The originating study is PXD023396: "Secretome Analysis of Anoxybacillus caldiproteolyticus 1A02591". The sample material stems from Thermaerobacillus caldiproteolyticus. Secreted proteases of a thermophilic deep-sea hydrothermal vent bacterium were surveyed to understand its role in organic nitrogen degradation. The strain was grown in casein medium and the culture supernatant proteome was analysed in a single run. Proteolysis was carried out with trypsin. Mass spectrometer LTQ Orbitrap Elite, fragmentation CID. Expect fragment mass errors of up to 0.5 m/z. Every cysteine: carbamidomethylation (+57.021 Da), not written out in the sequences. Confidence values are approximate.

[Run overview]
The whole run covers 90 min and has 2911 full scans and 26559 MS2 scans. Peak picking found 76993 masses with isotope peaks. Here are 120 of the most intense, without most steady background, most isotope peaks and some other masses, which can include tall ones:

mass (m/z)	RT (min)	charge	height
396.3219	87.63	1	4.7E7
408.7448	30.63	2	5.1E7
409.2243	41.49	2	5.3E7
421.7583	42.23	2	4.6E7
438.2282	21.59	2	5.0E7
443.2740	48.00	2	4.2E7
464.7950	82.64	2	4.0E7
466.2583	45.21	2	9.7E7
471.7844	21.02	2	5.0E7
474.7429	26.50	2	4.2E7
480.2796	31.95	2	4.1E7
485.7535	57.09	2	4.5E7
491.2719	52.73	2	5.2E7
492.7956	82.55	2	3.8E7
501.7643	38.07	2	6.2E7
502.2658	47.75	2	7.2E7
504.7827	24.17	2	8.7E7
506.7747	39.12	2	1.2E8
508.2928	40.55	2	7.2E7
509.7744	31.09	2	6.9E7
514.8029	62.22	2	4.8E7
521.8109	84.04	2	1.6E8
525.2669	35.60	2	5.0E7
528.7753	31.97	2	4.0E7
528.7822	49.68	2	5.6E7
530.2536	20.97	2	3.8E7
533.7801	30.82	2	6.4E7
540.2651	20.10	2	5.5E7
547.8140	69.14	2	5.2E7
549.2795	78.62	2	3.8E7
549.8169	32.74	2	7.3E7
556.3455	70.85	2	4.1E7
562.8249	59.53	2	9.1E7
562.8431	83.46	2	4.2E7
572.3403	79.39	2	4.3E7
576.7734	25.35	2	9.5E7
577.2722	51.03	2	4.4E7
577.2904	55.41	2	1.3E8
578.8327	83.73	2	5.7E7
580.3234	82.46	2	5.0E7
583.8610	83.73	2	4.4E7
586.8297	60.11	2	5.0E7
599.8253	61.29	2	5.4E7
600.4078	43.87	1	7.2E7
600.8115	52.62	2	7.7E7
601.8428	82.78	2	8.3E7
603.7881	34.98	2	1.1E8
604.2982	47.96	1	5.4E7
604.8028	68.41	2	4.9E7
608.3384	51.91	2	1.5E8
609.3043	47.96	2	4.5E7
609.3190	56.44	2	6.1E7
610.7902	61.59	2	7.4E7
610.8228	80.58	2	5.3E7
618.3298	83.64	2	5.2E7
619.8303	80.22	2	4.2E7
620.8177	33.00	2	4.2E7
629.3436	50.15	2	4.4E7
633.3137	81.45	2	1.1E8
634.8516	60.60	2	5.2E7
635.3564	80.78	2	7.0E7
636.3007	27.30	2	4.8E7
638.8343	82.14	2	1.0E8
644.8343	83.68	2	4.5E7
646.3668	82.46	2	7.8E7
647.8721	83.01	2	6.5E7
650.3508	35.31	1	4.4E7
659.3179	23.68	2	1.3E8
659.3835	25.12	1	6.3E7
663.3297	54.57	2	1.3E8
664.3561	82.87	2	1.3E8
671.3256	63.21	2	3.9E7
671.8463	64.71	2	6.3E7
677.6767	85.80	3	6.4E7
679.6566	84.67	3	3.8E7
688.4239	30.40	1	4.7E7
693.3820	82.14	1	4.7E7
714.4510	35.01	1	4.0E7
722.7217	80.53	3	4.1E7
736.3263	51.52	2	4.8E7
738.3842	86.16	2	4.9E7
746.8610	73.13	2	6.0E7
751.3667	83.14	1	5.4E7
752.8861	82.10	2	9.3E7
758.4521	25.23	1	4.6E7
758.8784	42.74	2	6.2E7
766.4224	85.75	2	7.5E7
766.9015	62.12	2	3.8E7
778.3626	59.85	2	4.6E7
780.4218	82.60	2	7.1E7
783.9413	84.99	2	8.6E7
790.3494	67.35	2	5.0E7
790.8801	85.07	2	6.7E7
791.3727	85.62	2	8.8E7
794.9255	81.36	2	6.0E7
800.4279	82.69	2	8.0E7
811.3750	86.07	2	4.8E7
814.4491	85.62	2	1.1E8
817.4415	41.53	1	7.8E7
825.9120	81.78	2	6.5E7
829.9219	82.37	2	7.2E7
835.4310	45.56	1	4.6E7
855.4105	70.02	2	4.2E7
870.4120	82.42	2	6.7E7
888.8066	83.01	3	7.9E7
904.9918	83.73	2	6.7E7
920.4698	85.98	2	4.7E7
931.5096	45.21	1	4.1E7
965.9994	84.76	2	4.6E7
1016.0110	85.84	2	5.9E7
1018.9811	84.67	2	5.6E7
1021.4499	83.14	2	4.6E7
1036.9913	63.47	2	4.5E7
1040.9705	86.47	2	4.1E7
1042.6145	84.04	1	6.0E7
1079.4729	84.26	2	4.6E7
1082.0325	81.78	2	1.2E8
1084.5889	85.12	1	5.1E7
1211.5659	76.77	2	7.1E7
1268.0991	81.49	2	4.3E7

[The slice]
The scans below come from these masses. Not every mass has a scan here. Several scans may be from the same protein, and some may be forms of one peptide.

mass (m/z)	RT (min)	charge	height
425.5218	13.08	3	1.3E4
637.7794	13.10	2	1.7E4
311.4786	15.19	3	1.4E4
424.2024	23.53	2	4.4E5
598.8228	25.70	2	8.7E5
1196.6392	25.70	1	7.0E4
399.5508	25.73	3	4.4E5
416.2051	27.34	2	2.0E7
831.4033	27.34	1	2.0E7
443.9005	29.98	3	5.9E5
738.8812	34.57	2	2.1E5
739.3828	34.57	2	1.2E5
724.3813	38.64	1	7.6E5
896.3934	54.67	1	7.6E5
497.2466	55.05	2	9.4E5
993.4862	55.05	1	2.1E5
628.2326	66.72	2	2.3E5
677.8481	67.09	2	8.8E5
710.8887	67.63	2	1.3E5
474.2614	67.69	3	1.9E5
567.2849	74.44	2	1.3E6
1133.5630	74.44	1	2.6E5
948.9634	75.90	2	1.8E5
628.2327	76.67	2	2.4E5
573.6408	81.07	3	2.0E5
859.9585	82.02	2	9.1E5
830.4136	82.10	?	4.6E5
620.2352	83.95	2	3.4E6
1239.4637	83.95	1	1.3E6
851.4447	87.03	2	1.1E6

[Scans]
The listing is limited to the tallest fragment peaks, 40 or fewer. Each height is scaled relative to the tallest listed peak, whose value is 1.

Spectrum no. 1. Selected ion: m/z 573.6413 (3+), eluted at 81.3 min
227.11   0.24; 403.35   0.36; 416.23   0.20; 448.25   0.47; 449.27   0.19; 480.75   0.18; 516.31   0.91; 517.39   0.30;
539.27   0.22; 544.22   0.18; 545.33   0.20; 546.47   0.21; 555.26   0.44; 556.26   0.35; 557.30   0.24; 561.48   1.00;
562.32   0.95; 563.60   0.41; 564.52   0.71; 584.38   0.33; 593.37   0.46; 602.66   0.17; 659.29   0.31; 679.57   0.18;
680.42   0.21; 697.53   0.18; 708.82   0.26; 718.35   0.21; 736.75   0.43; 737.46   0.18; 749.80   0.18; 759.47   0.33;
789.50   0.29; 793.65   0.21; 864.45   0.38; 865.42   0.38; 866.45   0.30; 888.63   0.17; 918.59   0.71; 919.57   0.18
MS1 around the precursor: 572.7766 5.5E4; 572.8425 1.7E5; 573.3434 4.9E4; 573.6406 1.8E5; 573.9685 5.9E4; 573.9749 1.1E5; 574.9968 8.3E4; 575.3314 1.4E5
Plausible peptides:
1. QIAYNAGLEGSVIVER [0.90]
From: Chaperonin GroEL (groEL, A0A7V9ZA54, Thermaerobacillus caldiproteolyticus)
Peak annotations:
mz,ion
403.35,y3
416.23,b8 2+
480.75,b9 2+
516.31,y4
517.39,y4 isotope
593.37,b12-H2O 2+
602.66,b12 2+
659.29,b13 2+
708.82,b14 2+
718.35,b7
759.47,y7
888.63,y8

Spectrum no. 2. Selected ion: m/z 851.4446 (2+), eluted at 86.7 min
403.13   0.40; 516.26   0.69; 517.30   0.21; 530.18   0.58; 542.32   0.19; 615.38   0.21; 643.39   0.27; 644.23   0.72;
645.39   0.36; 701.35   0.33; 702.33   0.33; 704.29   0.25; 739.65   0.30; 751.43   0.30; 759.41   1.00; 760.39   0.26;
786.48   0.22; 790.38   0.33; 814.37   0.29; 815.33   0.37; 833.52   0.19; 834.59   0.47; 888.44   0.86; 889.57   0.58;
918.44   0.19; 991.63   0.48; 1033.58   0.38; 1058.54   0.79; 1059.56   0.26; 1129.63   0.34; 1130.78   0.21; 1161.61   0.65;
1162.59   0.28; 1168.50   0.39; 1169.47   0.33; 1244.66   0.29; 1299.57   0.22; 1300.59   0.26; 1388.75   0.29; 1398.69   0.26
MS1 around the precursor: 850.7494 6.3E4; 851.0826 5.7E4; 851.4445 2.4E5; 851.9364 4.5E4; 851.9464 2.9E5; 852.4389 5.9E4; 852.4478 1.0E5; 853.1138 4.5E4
Against scan 1, the neutral mass is about 17.03 Da lighter. The peaks in common include scan 1's y3, y4, y7 and y8. Moved by the same mass: that scan's b7 to 701.35.
Plausible peptides:
1. [-17.0265]-QIAYNAGLEGSVIVER [0.99]
From: Chaperonin GroEL (groEL, A0A7V9ZA54, Thermaerobacillus caldiproteolyticus)
Peak annotations:
mz,ion
403.13,y3
516.26,y4
517.30,y4 isotope
615.38,y5
644.23,b6
645.39,b6 isotope
701.35,b7
702.33,y6
704.29,y13 2+
739.65,y14 2+
759.41,y7
760.39,y7 isotope
814.37,b8
888.44,y8
889.57,y8 isotope
1058.54,y10
1059.56,y10 isotope
1129.63,y11
1130.78,y11 isotope
1168.50,b12-H2O
1169.47,b12-H2O isotope
1299.57,b13
1388.75,y13-H2O
1398.69,b14

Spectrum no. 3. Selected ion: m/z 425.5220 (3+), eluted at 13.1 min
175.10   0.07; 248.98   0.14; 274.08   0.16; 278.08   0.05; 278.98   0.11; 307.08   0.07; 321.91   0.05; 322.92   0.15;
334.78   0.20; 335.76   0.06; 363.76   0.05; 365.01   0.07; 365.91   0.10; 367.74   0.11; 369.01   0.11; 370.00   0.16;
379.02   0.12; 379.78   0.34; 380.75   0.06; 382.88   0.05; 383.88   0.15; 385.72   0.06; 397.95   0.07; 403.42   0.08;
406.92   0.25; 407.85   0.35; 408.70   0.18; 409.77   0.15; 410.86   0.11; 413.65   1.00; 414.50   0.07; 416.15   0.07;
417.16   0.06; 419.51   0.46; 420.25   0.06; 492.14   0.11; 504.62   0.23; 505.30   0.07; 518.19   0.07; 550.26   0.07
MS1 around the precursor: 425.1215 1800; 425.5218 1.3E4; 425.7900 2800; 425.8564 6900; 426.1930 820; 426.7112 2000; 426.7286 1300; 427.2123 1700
Plausible peptides:
1. EHHHTDDEVR [0.99]
From: Acireductone dioxygenase (mtnD, A0A7W0BZA1, Thermaerobacillus caldiproteolyticus)
Peak annotations:
mz,ion
175.10,y1
274.08,y2
334.78,b8 3+
367.74,y6 2+ or b9 3+
379.02,b6 2+
403.42,y3
419.51,prec-H2O 3+
492.14,b8-H2O 2+
504.62,y8 2+
518.19,y4

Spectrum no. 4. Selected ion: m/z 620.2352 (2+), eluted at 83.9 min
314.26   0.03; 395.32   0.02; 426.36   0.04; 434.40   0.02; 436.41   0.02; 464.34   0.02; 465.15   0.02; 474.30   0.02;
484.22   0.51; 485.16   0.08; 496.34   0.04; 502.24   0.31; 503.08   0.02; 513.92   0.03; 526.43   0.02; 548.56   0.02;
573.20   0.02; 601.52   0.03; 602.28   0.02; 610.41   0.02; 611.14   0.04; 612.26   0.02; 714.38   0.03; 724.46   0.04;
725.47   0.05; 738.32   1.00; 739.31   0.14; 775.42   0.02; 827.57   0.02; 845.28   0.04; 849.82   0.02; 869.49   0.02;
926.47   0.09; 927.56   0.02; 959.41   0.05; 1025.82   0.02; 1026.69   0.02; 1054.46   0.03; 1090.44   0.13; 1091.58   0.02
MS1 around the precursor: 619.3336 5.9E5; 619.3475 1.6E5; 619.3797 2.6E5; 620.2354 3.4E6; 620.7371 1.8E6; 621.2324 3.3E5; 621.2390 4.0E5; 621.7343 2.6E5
Plausible peptides:
1. GGAGAGMPDMGGMM [0.99]
From: Chaperonin GroEL (groEL, A0A7V9ZA54, Thermaerobacillus caldiproteolyticus)
Peak annotations:
mz,ion
314.26,b5
395.32,y4
474.30,a7
484.22,b7-H2O
485.16,b7-H2O isotope
502.24,b7
503.08,b7 isotope
714.38,b9
738.32,y7
739.31,y7 isotope
845.28,b10
926.47,y9
927.56,y9 isotope
959.41,b12
1054.46,y11
1090.44,b13
1091.58,b13 isotope

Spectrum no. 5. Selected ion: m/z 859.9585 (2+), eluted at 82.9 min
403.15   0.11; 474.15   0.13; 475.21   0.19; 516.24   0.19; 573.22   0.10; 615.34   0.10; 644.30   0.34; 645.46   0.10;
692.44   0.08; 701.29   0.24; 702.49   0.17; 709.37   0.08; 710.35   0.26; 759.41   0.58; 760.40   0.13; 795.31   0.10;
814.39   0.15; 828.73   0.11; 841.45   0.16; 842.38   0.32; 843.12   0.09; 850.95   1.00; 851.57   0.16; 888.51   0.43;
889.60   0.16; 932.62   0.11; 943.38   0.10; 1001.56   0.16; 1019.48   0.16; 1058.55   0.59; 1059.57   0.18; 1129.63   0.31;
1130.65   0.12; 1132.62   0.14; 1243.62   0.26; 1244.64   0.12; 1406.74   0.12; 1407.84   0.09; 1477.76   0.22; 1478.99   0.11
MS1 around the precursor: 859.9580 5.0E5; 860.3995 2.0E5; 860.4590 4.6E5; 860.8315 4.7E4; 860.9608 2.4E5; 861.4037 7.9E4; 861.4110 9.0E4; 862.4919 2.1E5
Same neutral mass as scan 1, at another charge, but 2 min later. The peaks in common include that scan's y3, y4, y7 and y8.
Plausible peptides:
1. QIAYNAGLEGSVIVER [0.99]
From: Chaperonin GroEL (groEL, A0A7V9ZA54, Thermaerobacillus caldiproteolyticus)
Peak annotations:
mz,ion
403.15,y3
516.24,y4
573.22,b5-NH3
615.34,y5
644.30,b6-NH3
645.46,b6-NH3 isotope
701.29,b7-NH3
759.41,y7
760.40,y7 isotope
814.39,b8-NH3
850.95,prec-H2O 2+
888.51,y8
889.60,y8 isotope
943.38,b9-NH3
1001.56,y9
1058.55,y10
1059.57,y10 isotope
1129.63,y11
1130.65,y11 isotope
1243.62,y12
1244.64,y12 isotope
1406.74,y13
1407.84,y13 isotope
1477.76,y14

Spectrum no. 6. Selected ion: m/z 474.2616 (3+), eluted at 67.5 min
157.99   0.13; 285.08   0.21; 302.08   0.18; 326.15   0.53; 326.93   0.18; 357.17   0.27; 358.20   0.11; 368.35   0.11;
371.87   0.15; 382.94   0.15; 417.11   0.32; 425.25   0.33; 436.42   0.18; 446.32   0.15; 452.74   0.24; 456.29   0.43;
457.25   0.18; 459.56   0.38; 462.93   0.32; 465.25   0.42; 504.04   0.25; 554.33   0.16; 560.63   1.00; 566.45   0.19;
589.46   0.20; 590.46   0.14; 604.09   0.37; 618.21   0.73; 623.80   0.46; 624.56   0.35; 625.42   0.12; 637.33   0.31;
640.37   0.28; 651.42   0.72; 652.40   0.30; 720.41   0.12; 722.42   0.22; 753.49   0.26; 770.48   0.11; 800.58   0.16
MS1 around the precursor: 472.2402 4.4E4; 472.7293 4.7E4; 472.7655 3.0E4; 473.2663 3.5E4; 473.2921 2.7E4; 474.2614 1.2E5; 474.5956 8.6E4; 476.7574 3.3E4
Plausible peptides:
1. WDINKLPEHLR [0.99]
From: Acireductone dioxygenase (mtnD, A0A7W0BZA1, Thermaerobacillus caldiproteolyticus)
Peak annotations:
mz,ion
302.08,b2
326.15,y5 2+
382.94,y6 2+
425.25,y3
504.04,y8 2+
554.33,y4
560.63,y9 2+
618.21,y10 2+
623.80,b10 2+
651.42,y5
652.40,y5 isotope
770.48,b6

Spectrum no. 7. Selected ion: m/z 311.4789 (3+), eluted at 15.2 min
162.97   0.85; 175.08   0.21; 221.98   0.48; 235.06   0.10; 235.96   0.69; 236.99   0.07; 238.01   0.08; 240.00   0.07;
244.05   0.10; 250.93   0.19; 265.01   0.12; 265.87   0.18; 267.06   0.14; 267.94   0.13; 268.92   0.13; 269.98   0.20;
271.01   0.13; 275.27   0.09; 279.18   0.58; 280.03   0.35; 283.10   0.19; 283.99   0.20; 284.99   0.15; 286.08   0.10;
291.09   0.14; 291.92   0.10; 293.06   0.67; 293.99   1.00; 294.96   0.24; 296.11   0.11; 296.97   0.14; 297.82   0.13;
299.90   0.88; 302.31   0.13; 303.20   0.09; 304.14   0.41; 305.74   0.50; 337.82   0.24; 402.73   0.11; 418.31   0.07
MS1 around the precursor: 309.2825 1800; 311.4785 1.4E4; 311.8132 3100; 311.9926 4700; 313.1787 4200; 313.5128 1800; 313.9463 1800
Plausible peptides:
1. FHETNER [0.55]
From: Acireductone dioxygenase (mtnD, A0A7W0BZA1, Thermaerobacillus caldiproteolyticus), if the peptide is right
Peak annotations:
mz,ion
175.08,y1
304.14,y2
305.74,prec-H2O 3+
418.31,y3

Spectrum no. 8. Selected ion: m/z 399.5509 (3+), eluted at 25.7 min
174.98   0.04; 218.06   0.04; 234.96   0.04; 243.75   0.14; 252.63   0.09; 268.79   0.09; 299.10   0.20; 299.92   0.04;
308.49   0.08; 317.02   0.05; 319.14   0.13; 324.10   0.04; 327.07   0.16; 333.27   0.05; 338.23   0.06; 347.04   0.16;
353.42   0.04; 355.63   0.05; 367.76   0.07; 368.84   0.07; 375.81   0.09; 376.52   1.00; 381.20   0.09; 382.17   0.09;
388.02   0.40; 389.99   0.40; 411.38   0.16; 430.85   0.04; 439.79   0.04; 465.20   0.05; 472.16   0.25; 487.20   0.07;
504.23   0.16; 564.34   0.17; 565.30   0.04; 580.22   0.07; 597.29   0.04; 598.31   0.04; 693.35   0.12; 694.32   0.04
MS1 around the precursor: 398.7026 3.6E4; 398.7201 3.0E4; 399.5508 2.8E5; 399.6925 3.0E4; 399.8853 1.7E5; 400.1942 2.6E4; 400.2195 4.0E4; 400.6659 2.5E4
Plausible peptides:
1. LTHLVEQGGSR [0.99]
From: Ribonucleoside-diphosphate reductase (HNR31_000198, A0A7W0BYH5, Thermaerobacillus caldiproteolyticus)
Peak annotations:
mz,ion
243.75,y5-H2O 2+
252.63,y5 2+
319.14,y3
324.10,a3
347.04,b6 2+
411.38,b7 2+
439.79,b8 2+
465.20,b4
487.20,y5-NH3
504.23,y5
564.34,b5
565.30,b5 isotope
693.35,b6
694.32,b6 isotope

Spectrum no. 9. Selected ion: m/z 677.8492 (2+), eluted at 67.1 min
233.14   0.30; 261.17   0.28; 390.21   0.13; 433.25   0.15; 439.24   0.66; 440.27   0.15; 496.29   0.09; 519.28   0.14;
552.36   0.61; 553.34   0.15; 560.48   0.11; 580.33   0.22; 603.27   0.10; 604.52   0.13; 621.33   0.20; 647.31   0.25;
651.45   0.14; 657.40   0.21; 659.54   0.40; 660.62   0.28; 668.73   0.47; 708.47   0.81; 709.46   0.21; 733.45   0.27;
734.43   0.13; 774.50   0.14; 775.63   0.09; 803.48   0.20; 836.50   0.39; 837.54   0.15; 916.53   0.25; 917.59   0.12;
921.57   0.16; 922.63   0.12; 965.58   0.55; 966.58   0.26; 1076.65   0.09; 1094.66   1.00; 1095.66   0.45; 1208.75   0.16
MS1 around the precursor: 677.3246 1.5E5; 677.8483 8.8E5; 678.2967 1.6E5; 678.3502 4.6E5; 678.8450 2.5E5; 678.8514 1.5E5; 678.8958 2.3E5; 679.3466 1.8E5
Plausible peptides:
1. FLEEQGVIYEK [0.99]
From: Acireductone dioxygenase (mtnD, A0A7W0BZA1, Thermaerobacillus caldiproteolyticus)
Peak annotations:
mz,ion
233.14,a2
261.17,b2
390.21,b3
439.24,y3
440.27,y3 isotope
519.28,b4
552.36,y4
553.34,y4 isotope
604.52,y10 2+
647.31,b5
651.45,y5
668.73,prec-H2O 2+
708.47,y6
709.46,y6 isotope
803.48,b7
836.50,y7
837.54,y7 isotope
916.53,b8
917.59,b8 isotope
965.58,y8
966.58,y8 isotope
1076.65,y9-H2O
1094.66,y9
1095.66,y9 isotope
1208.75,b10

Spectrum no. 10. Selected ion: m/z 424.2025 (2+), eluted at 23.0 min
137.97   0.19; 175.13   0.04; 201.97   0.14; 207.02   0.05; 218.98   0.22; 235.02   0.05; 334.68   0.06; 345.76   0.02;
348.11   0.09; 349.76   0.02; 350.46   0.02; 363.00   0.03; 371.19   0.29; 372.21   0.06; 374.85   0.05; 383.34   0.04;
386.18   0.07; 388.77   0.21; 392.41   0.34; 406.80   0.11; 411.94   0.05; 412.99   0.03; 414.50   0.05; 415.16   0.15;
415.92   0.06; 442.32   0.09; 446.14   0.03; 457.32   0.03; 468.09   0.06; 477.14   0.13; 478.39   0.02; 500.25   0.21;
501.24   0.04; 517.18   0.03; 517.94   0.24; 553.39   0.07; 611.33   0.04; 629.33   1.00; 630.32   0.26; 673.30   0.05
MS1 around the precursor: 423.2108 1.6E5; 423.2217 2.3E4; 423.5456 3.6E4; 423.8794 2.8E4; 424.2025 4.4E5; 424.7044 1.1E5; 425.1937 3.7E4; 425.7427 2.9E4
Plausible peptides:
1. AM[+15.9949]EEPVR [0.99]
From: Chaperonin GroEL (groEL, A0A7V9ZA54, Thermaerobacillus caldiproteolyticus)
Peak annotations:
mz,ion
175.13,y1
218.98,b2
348.11,b3
371.19,y3
372.21,y3 isotope
388.77,y6 2+
415.16,prec-H2O 2+
477.14,b4
500.25,y4
501.24,y4 isotope
611.33,y5-H2O
629.33,y5
630.32,y5 isotope
673.30,b6

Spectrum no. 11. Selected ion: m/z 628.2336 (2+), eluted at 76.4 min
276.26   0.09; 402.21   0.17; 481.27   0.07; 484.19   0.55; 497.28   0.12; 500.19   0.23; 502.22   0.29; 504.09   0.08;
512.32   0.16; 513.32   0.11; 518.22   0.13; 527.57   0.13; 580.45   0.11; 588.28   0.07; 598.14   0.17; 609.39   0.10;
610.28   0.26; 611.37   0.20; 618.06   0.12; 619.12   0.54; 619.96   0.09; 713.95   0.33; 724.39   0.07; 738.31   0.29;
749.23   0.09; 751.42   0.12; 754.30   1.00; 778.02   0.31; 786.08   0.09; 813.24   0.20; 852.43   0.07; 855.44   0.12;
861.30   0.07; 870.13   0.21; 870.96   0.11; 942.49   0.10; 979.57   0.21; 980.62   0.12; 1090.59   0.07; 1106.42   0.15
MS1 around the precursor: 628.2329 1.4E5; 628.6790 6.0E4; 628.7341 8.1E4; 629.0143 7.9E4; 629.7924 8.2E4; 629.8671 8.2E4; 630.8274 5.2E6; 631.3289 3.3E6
Against scan 4, the neutral mass is about 16.00 Da heavier. Shared peaks include that scan's b7. Moved by the same mass: scan 4's b10 to 861.30, b13 to 1106.42, y7 to 754.30, y9 to 942.49.
Plausible peptides:
1. GGAGAGMPDM[+15.9949]GGMM [0.85]
From: Chaperonin GroEL (groEL, A0A7V9ZA54, Thermaerobacillus caldiproteolyticus)
Peak annotations:
mz,ion
484.19,b7-H2O
502.22,b7
619.12,prec-H2O 2+
754.30,y7
861.30,b10
942.49,y9
1106.42,b13

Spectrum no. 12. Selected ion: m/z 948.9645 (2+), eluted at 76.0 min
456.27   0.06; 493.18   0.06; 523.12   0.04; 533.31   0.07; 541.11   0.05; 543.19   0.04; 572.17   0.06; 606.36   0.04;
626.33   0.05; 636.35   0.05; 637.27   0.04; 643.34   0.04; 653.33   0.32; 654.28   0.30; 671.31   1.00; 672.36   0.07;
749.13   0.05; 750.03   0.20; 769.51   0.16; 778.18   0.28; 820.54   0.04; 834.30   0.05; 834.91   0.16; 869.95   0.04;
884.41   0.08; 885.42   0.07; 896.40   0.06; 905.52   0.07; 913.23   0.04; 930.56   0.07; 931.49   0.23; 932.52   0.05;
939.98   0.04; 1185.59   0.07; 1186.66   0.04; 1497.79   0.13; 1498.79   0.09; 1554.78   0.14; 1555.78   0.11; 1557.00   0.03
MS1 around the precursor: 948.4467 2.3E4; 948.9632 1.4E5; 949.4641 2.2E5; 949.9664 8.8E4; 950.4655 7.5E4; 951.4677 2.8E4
Plausible peptides: unassigned

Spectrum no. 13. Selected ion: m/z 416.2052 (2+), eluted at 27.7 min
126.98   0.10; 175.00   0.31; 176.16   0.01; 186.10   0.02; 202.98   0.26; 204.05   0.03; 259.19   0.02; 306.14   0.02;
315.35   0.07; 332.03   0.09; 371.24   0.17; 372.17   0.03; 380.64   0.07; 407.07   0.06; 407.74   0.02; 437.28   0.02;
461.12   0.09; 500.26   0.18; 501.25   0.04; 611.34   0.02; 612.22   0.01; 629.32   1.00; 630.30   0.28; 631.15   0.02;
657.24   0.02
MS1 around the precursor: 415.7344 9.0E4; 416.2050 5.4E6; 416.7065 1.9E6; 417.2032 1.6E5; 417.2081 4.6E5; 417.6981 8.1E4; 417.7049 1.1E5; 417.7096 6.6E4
Relative to scan 10, this peptide measures about 15.99 Da lighter. Shared peaks include that scan's y3, y4 and y5. Shifted by that mass, divided by the ion's charge: scan 10's b2 to 202.98, b3 to 332.03, b4 to 461.12, b6 to 657.24, y6 2+ to 380.64.
Plausible peptides:
1. AMEEPVR [0.99]
From: Chaperonin GroEL (groEL, A0A7V9ZA54, Thermaerobacillus caldiproteolyticus)
Peak annotations:
mz,ion
175.00,a2 or y1
202.98,b2
306.14,y5-H2O 2+
315.35,y5 2+
332.03,b3
371.24,y3
372.17,y3 isotope
380.64,y6 2+
407.07,prec-H2O 2+
461.12,b4
500.26,y4
501.25,y4 isotope
611.34,y5-H2O
629.32,y5
630.30,y5 isotope
657.24,b6

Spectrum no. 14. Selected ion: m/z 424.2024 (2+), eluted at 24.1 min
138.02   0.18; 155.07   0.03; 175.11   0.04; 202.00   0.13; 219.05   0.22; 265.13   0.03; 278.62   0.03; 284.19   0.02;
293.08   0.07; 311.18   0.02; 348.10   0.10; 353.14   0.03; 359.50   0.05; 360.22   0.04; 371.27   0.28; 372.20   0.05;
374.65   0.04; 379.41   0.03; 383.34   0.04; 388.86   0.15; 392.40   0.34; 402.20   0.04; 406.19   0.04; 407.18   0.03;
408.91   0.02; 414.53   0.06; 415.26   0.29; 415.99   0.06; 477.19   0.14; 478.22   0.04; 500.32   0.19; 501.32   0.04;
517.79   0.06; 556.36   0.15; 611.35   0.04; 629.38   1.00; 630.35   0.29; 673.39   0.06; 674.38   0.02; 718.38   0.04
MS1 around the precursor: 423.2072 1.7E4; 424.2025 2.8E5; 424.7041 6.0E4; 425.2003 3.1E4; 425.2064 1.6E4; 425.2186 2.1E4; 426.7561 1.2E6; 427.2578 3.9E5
The same precursor as scan 10. Shared peaks include that scan's b3, b4, b6, y1, y3, y4, y5 and y6 2+.
Plausible peptides:
1. AM[+15.9949]EEPVR [0.99]
From: Chaperonin GroEL (groEL, A0A7V9ZA54, Thermaerobacillus caldiproteolyticus)
Peak annotations:
mz,ion
175.11,y1
219.05,b2
348.10,b3
371.27,y3
372.20,y3 isotope
388.86,y6 2+
415.26,prec-H2O 2+
477.19,b4
478.22,b4 isotope
500.32,y4
501.32,y4 isotope
556.36,b5-H2O
611.35,y5-H2O
629.38,y5
630.35,y5 isotope
673.39,b6
674.38,b6 isotope

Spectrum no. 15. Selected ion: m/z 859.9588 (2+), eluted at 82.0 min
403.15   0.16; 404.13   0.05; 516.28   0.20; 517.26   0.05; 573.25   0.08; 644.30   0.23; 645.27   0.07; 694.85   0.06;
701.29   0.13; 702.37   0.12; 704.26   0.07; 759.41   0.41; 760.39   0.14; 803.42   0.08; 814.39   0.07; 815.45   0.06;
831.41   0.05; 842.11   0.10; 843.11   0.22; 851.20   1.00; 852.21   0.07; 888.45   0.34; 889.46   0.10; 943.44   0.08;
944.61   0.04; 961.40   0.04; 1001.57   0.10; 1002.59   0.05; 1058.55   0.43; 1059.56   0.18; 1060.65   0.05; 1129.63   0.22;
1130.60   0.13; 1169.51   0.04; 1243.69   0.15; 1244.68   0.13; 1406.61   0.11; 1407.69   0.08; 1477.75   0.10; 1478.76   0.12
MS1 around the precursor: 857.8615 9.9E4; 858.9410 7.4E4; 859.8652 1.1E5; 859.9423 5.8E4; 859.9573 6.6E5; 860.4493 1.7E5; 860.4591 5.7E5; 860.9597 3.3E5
The same precursor as scan 5. The peaks in common include that scan's y7, y8, y9, y10, y11, y12, y13 and y14.
Plausible peptides:
1. QIAYNAGLEGSVIVER [0.99]
From: Chaperonin GroEL (groEL, A0A7V9ZA54, Thermaerobacillus caldiproteolyticus)
Peak annotations:
mz,ion
403.15,y3
404.13,y3 isotope
516.28,y4
517.26,y4 isotope
573.25,b5-NH3
644.30,b6-NH3
645.27,b6-NH3 isotope
694.85,y13-H2O 2+
701.29,b7-NH3
702.37,y6
759.41,y7
760.39,y7 isotope
803.42,a8
814.39,b8-NH3
831.41,b8
851.20,prec-H2O 2+
888.45,y8
889.46,y8 isotope
943.44,b9-NH3
944.61,b9-NH3 isotope
1001.57,y9
1002.59,y9 isotope
1058.55,y10
1059.56,y10 isotope
1129.63,y11
1130.60,y11 isotope
1243.69,y12
1244.68,y12 isotope
1406.61,y13
1407.69,y13 isotope
1477.75,y14

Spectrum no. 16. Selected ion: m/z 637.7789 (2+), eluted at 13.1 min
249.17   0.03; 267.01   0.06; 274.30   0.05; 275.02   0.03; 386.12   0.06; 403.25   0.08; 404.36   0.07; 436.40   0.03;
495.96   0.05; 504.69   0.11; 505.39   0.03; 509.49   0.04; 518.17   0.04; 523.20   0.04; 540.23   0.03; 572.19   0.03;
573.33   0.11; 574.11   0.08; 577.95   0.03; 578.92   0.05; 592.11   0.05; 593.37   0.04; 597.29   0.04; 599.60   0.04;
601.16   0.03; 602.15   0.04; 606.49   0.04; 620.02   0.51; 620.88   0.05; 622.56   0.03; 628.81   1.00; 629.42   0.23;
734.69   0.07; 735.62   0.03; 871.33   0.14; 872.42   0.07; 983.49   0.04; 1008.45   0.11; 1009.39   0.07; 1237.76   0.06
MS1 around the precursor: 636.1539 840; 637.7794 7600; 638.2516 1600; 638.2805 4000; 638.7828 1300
Same neutral mass as scan 3, at another charge and at about the same time. The peaks in common include that scan's y2, y3, y4 and y8 2+.
Plausible peptides:
1. EHHHTDDEVR [0.99]
From: Acireductone dioxygenase (mtnD, A0A7W0BZA1, Thermaerobacillus caldiproteolyticus)
Peak annotations:
mz,ion
249.17,b2-H2O
267.01,b2
274.30,y2
403.25,y3
436.40,y7 2+
504.69,y8 2+
518.17,y4
523.20,b4-H2O
573.33,y9 2+
628.81,prec-H2O 2+
871.33,y7
983.49,b8-H2O
1008.45,y8
1009.39,y8 isotope

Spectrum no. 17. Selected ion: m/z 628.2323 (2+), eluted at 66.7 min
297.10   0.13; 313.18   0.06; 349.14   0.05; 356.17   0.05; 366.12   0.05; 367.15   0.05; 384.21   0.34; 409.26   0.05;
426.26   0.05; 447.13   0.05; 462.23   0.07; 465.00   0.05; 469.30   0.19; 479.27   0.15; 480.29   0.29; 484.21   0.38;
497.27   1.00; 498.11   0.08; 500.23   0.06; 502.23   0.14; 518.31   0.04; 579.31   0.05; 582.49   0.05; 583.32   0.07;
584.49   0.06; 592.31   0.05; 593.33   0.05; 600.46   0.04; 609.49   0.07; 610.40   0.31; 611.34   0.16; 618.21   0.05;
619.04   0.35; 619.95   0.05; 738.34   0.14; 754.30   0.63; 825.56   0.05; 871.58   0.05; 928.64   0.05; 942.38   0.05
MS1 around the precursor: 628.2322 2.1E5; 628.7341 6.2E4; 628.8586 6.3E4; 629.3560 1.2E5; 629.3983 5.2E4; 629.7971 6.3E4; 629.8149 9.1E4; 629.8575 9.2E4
Plausible peptides:
1. GGAGAGMPDMGGM[+15.9949]M [0.40]
2. GGAGAGMPDM[+15.9949]GGMM [0.10]
3. GGAGAGMPDMGGMM[+15.9949] [0.10]
From: Chaperonin GroEL (groEL, A0A7V9ZA54, Thermaerobacillus caldiproteolyticus), if the peptide is right
Peak annotations, assuming the first:
mz,ion
297.10,y2
484.21,b7-H2O
502.23,b7
619.04,prec-H2O 2+
754.30,y7
942.38,y9

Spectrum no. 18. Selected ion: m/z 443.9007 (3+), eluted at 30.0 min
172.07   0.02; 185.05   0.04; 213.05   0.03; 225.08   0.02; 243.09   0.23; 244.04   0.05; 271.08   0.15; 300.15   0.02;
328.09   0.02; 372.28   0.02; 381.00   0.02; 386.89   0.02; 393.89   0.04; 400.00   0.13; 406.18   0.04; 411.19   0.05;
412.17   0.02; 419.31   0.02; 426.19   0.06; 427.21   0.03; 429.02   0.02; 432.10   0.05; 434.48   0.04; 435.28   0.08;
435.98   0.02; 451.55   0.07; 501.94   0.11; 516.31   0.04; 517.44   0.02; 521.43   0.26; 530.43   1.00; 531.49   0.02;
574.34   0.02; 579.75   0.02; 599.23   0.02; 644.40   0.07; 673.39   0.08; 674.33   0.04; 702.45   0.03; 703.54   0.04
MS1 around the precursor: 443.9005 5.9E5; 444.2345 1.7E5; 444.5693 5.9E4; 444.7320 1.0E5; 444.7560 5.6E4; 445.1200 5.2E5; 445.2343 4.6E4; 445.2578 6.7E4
Plausible peptides:
1. GGGVGTN[+0.9840]GSTLRPR [0.80]
From: Ribonucleoside-diphosphate reductase (HNR31_000198, A0A7W0BYH5, Thermaerobacillus caldiproteolyticus), if the peptide is right
Peak annotations:
mz,ion
172.07,b3
243.09,a4
271.08,b4
328.09,b5
393.89,y7 2+
400.00,y12-H2O 3+
501.94,y9 2+
530.43,y10 2+

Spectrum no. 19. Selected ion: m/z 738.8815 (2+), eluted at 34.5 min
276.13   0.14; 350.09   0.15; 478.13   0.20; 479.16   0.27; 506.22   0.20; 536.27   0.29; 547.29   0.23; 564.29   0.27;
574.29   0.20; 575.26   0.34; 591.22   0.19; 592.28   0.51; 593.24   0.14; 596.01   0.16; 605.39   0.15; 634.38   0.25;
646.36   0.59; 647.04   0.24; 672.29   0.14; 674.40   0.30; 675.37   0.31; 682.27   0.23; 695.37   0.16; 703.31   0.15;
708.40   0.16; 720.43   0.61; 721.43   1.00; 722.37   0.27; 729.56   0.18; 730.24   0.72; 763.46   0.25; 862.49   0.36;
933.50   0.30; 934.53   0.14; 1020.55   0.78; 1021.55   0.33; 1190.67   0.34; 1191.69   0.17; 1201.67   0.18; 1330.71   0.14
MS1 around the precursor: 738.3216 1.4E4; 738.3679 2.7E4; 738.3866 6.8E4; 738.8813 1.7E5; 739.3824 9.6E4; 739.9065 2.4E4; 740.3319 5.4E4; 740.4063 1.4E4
Plausible peptides:
1. NATGLSAVEKTEEK [0.99]
From: Ribonucleoside-diphosphate reductase (HNR31_000198, A0A7W0BYH5, Thermaerobacillus caldiproteolyticus)
Peak annotations:
mz,ion
276.13,y2
506.22,y4
596.01,y11 2+
634.38,y5
646.36,y12 2+
730.24,prec-H2O 2+
763.46,y6
862.49,y7
933.50,y8
934.53,y8 isotope
1020.55,y9
1021.55,y9 isotope
1190.67,y11
1191.69,y11 isotope
1201.67,b12
1330.71,b13

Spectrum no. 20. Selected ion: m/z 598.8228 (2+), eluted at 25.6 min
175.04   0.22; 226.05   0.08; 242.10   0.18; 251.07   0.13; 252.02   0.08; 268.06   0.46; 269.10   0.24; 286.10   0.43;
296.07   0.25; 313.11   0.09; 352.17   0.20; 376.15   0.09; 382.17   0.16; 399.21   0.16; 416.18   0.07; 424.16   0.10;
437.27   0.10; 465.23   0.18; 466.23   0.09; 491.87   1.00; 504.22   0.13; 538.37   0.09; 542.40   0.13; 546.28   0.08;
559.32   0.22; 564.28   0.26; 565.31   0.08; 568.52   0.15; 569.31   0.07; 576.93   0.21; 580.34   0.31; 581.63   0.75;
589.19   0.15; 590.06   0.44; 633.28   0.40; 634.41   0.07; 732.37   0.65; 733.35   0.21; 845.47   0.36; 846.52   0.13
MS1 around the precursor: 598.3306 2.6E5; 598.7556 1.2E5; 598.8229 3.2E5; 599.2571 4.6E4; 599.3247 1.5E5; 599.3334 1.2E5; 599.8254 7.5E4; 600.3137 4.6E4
Same neutral mass as scan 8, at another charge and at about the same time. Recurring here: that scan's b4, b5 and y5.
Plausible peptides:
1. LTHLVEQGGSR [0.99]
From: Ribonucleoside-diphosphate reductase (HNR31_000198, A0A7W0BYH5, Thermaerobacillus caldiproteolyticus)
Peak annotations:
mz,ion
175.04,y1
352.17,b3
376.15,y4
437.27,a4
465.23,b4
491.87,y9 2+
504.22,y5
542.40,y10 2+
546.28,b5-H2O
564.28,b5
565.31,b5 isotope
590.06,prec-H2O 2+
633.28,y6
634.41,y6 isotope
732.37,y7
733.35,y7 isotope
845.47,y8
846.52,y8 isotope

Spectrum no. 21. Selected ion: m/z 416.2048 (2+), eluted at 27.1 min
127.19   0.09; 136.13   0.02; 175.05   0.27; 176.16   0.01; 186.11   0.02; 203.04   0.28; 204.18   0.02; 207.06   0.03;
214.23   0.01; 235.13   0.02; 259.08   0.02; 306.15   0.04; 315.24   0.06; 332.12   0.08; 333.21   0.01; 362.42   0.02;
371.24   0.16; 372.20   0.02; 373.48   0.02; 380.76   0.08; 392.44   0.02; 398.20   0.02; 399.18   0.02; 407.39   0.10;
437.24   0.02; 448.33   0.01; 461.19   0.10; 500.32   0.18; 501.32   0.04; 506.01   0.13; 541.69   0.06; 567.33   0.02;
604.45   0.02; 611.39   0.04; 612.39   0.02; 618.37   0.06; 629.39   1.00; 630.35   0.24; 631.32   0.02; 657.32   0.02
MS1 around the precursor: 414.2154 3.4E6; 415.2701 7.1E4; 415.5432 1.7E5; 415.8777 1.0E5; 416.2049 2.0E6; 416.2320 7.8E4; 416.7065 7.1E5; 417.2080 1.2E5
Same precursor as scan 13. The peaks in common include scan 13's b2, b3, b4, b6, y3, y4, y5 and y6 2+.
Plausible peptides:
1. AMEEPVR [0.99]
From: Chaperonin GroEL (groEL, A0A7V9ZA54, Thermaerobacillus caldiproteolyticus)
Peak annotations:
mz,ion
175.05,a2 or y1
203.04,b2
332.12,b3
371.24,y3
372.20,y3 isotope
380.76,y6 2+
407.39,prec-H2O 2+
461.19,b4
500.32,y4
501.32,y4 isotope
611.39,y5-H2O
629.39,y5
630.35,y5 isotope
657.32,b6

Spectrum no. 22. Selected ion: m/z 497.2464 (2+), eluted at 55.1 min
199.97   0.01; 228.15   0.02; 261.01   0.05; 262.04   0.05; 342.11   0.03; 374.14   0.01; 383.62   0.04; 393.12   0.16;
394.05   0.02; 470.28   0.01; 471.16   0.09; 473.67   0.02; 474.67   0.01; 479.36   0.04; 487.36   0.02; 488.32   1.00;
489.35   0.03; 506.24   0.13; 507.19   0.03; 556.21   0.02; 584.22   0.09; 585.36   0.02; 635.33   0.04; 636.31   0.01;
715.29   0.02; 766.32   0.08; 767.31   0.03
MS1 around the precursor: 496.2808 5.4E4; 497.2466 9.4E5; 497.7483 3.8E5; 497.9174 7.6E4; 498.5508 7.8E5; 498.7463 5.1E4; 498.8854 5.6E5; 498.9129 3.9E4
Plausible peptides:
1. QVMEIMSR [0.99]
From: Ribonucleoside-diphosphate reductase (HNR31_000198, A0A7W0BYH5, Thermaerobacillus caldiproteolyticus)
Peak annotations:
mz,ion
228.15,b2
342.11,b3-NH3
383.62,y6 2+
393.12,y3
394.05,y3 isotope
471.16,b4-NH3
488.32,prec-H2O 2+
506.24,y4
507.19,y4 isotope
584.22,b5-NH3
585.36,b5-NH3 isotope
635.33,y5
636.31,y5 isotope
766.32,y6
767.31,y6 isotope

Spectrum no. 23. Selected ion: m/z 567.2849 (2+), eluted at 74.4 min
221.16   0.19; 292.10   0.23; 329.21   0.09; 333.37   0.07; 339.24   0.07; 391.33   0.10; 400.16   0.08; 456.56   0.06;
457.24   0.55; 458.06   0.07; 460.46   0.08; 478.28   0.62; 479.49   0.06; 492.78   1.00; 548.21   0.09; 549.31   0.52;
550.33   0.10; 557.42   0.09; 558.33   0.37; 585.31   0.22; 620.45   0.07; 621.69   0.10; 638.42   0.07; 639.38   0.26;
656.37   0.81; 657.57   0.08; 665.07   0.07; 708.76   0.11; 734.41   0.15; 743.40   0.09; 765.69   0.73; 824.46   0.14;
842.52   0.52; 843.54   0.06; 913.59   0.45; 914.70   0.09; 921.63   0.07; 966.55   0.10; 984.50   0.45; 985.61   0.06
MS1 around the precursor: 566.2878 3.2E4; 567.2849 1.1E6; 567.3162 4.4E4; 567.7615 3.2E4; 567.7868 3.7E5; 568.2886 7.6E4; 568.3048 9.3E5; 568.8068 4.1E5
Plausible peptides:
1. SALQNAASVAAM [0.99]
From: Chaperonin GroEL (groEL, A0A7V9ZA54, Thermaerobacillus caldiproteolyticus)
Peak annotations:
mz,ion
221.16,y2
292.10,y3
391.33,y4
400.16,b4
478.28,y5
549.31,y6
550.33,y6 isotope
558.33,prec-H2O 2+
585.31,b6
620.45,y7
638.42,b7-H2O
639.38,b7-NH3
656.37,b7
734.41,y8
743.40,b8
824.46,b9-H2O
842.52,b9
843.54,b9 isotope
913.59,b10
914.70,b10 isotope
966.55,b11-H2O
984.50,b11
985.61,b11 isotope

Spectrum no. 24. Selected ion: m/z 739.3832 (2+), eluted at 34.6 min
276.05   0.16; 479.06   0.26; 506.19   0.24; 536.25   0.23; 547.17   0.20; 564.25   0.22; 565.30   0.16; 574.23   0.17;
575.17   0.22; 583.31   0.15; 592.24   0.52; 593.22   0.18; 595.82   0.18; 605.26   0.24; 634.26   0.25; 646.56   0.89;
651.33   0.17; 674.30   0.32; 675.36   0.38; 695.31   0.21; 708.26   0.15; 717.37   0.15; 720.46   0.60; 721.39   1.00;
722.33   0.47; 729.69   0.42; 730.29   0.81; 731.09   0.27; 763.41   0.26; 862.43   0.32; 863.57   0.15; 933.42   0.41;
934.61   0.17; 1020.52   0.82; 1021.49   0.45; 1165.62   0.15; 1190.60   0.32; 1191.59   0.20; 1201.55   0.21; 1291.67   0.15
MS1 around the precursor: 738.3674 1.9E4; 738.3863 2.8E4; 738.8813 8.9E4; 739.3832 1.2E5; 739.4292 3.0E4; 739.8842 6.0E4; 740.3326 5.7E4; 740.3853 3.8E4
Plausible peptides:
1. NATGLSAVEKTEEK via the M+1 peak [0.99]
From: Ribonucleoside-diphosphate reductase (HNR31_000198, A0A7W0BYH5, Thermaerobacillus caldiproteolyticus)
Peak annotations:
mz,ion
276.05,y2
506.19,y4
595.82,y11 2+
634.26,y5
646.56,y12 2+
729.69,prec-H2O 2+
763.41,y6
862.43,y7
863.57,y7 isotope
933.42,y8
934.61,y8 isotope
1020.52,y9
1021.49,y9 isotope
1190.60,y11
1191.59,y11 isotope
1201.55,b12
1291.67,y12

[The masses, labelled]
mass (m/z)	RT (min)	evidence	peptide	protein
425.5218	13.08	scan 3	EHHHTDDEVR	mtnD
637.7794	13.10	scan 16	EHHHTDDEVR	mtnD
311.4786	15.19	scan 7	FHETNER (uncertain)	mtnD, if the peptide is right
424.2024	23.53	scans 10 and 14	AM[+15.9949]EEPVR	groEL
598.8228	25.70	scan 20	LTHLVEQGGSR	Ribonucleoside-diphosphate reductase (A0A7W0BYH5)
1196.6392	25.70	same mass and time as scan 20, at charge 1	LTHLVEQGGSR	Ribonucleoside-diphosphate reductase (A0A7W0BYH5)
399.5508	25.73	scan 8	LTHLVEQGGSR	Ribonucleoside-diphosphate reductase (A0A7W0BYH5)
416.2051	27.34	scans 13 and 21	AMEEPVR	groEL
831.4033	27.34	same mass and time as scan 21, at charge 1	AMEEPVR	groEL
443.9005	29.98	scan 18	GGGVGTN[+0.9840]GSTLRPR (uncertain)	Ribonucleoside-diphosphate reductase (A0A7W0BYH5), if the peptide is right
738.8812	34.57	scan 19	NATGLSAVEKTEEK	Ribonucleoside-diphosphate reductase (A0A7W0BYH5)
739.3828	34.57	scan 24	NATGLSAVEKTEEK via the M+1 peak	Ribonucleoside-diphosphate reductase (A0A7W0BYH5)
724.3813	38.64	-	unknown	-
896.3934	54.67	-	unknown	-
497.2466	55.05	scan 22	QVMEIMSR	Ribonucleoside-diphosphate reductase (A0A7W0BYH5)
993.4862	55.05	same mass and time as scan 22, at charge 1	QVMEIMSR	Ribonucleoside-diphosphate reductase (A0A7W0BYH5)
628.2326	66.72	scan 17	GGAGAGMPDMGGM[+15.9949]M (only a guess)	groEL, if the peptide is right
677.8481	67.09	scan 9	FLEEQGVIYEK	mtnD
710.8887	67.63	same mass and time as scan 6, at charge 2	WDINKLPEHLR	mtnD
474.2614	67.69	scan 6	WDINKLPEHLR	mtnD
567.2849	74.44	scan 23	SALQNAASVAAM	groEL
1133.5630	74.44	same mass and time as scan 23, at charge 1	SALQNAASVAAM	groEL
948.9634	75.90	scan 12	unknown	-
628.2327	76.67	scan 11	GGAGAGMPDM[+15.9949]GGMM	groEL
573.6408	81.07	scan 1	QIAYNAGLEGSVIVER	groEL
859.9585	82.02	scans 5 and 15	QIAYNAGLEGSVIVER	groEL
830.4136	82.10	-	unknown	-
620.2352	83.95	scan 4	GGAGAGMPDMGGMM	groEL
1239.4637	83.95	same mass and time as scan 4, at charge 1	GGAGAGMPDMGGMM	groEL
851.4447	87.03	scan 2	[-17.0265]-QIAYNAGLEGSVIVER	groEL

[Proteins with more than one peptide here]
- Scans 1, 2, 4, 5, 10, 11, 13, 14, 15, 21 and 23: 4 peptides of Chaperonin GroEL (groEL, A0A7V9ZA54, Thermaerobacillus caldiproteolyticus). These scans cover residues 443-465, 499-510 and 527-540 of its 540 residues. Scan 17 may belong here too.
- Scans 3, 6, 9 and 16: 3 peptides of Acireductone dioxygenase (mtnD, A0A7W0BZA1, Thermaerobacillus caldiproteolyticus). These scans cover residues 22-43 and 98-107 of its 177 residues. Scan 7 may belong here too.
- Scans 8, 19, 20, 22 and 24: 3 peptides of Ribonucleoside-diphosphate reductase (HNR31_000198, A0A7W0BYH5, Thermaerobacillus caldiproteolyticus). These scans cover residues 137-150, 207-214 and 252-262 of its 262 residues. Scan 18 may belong here too.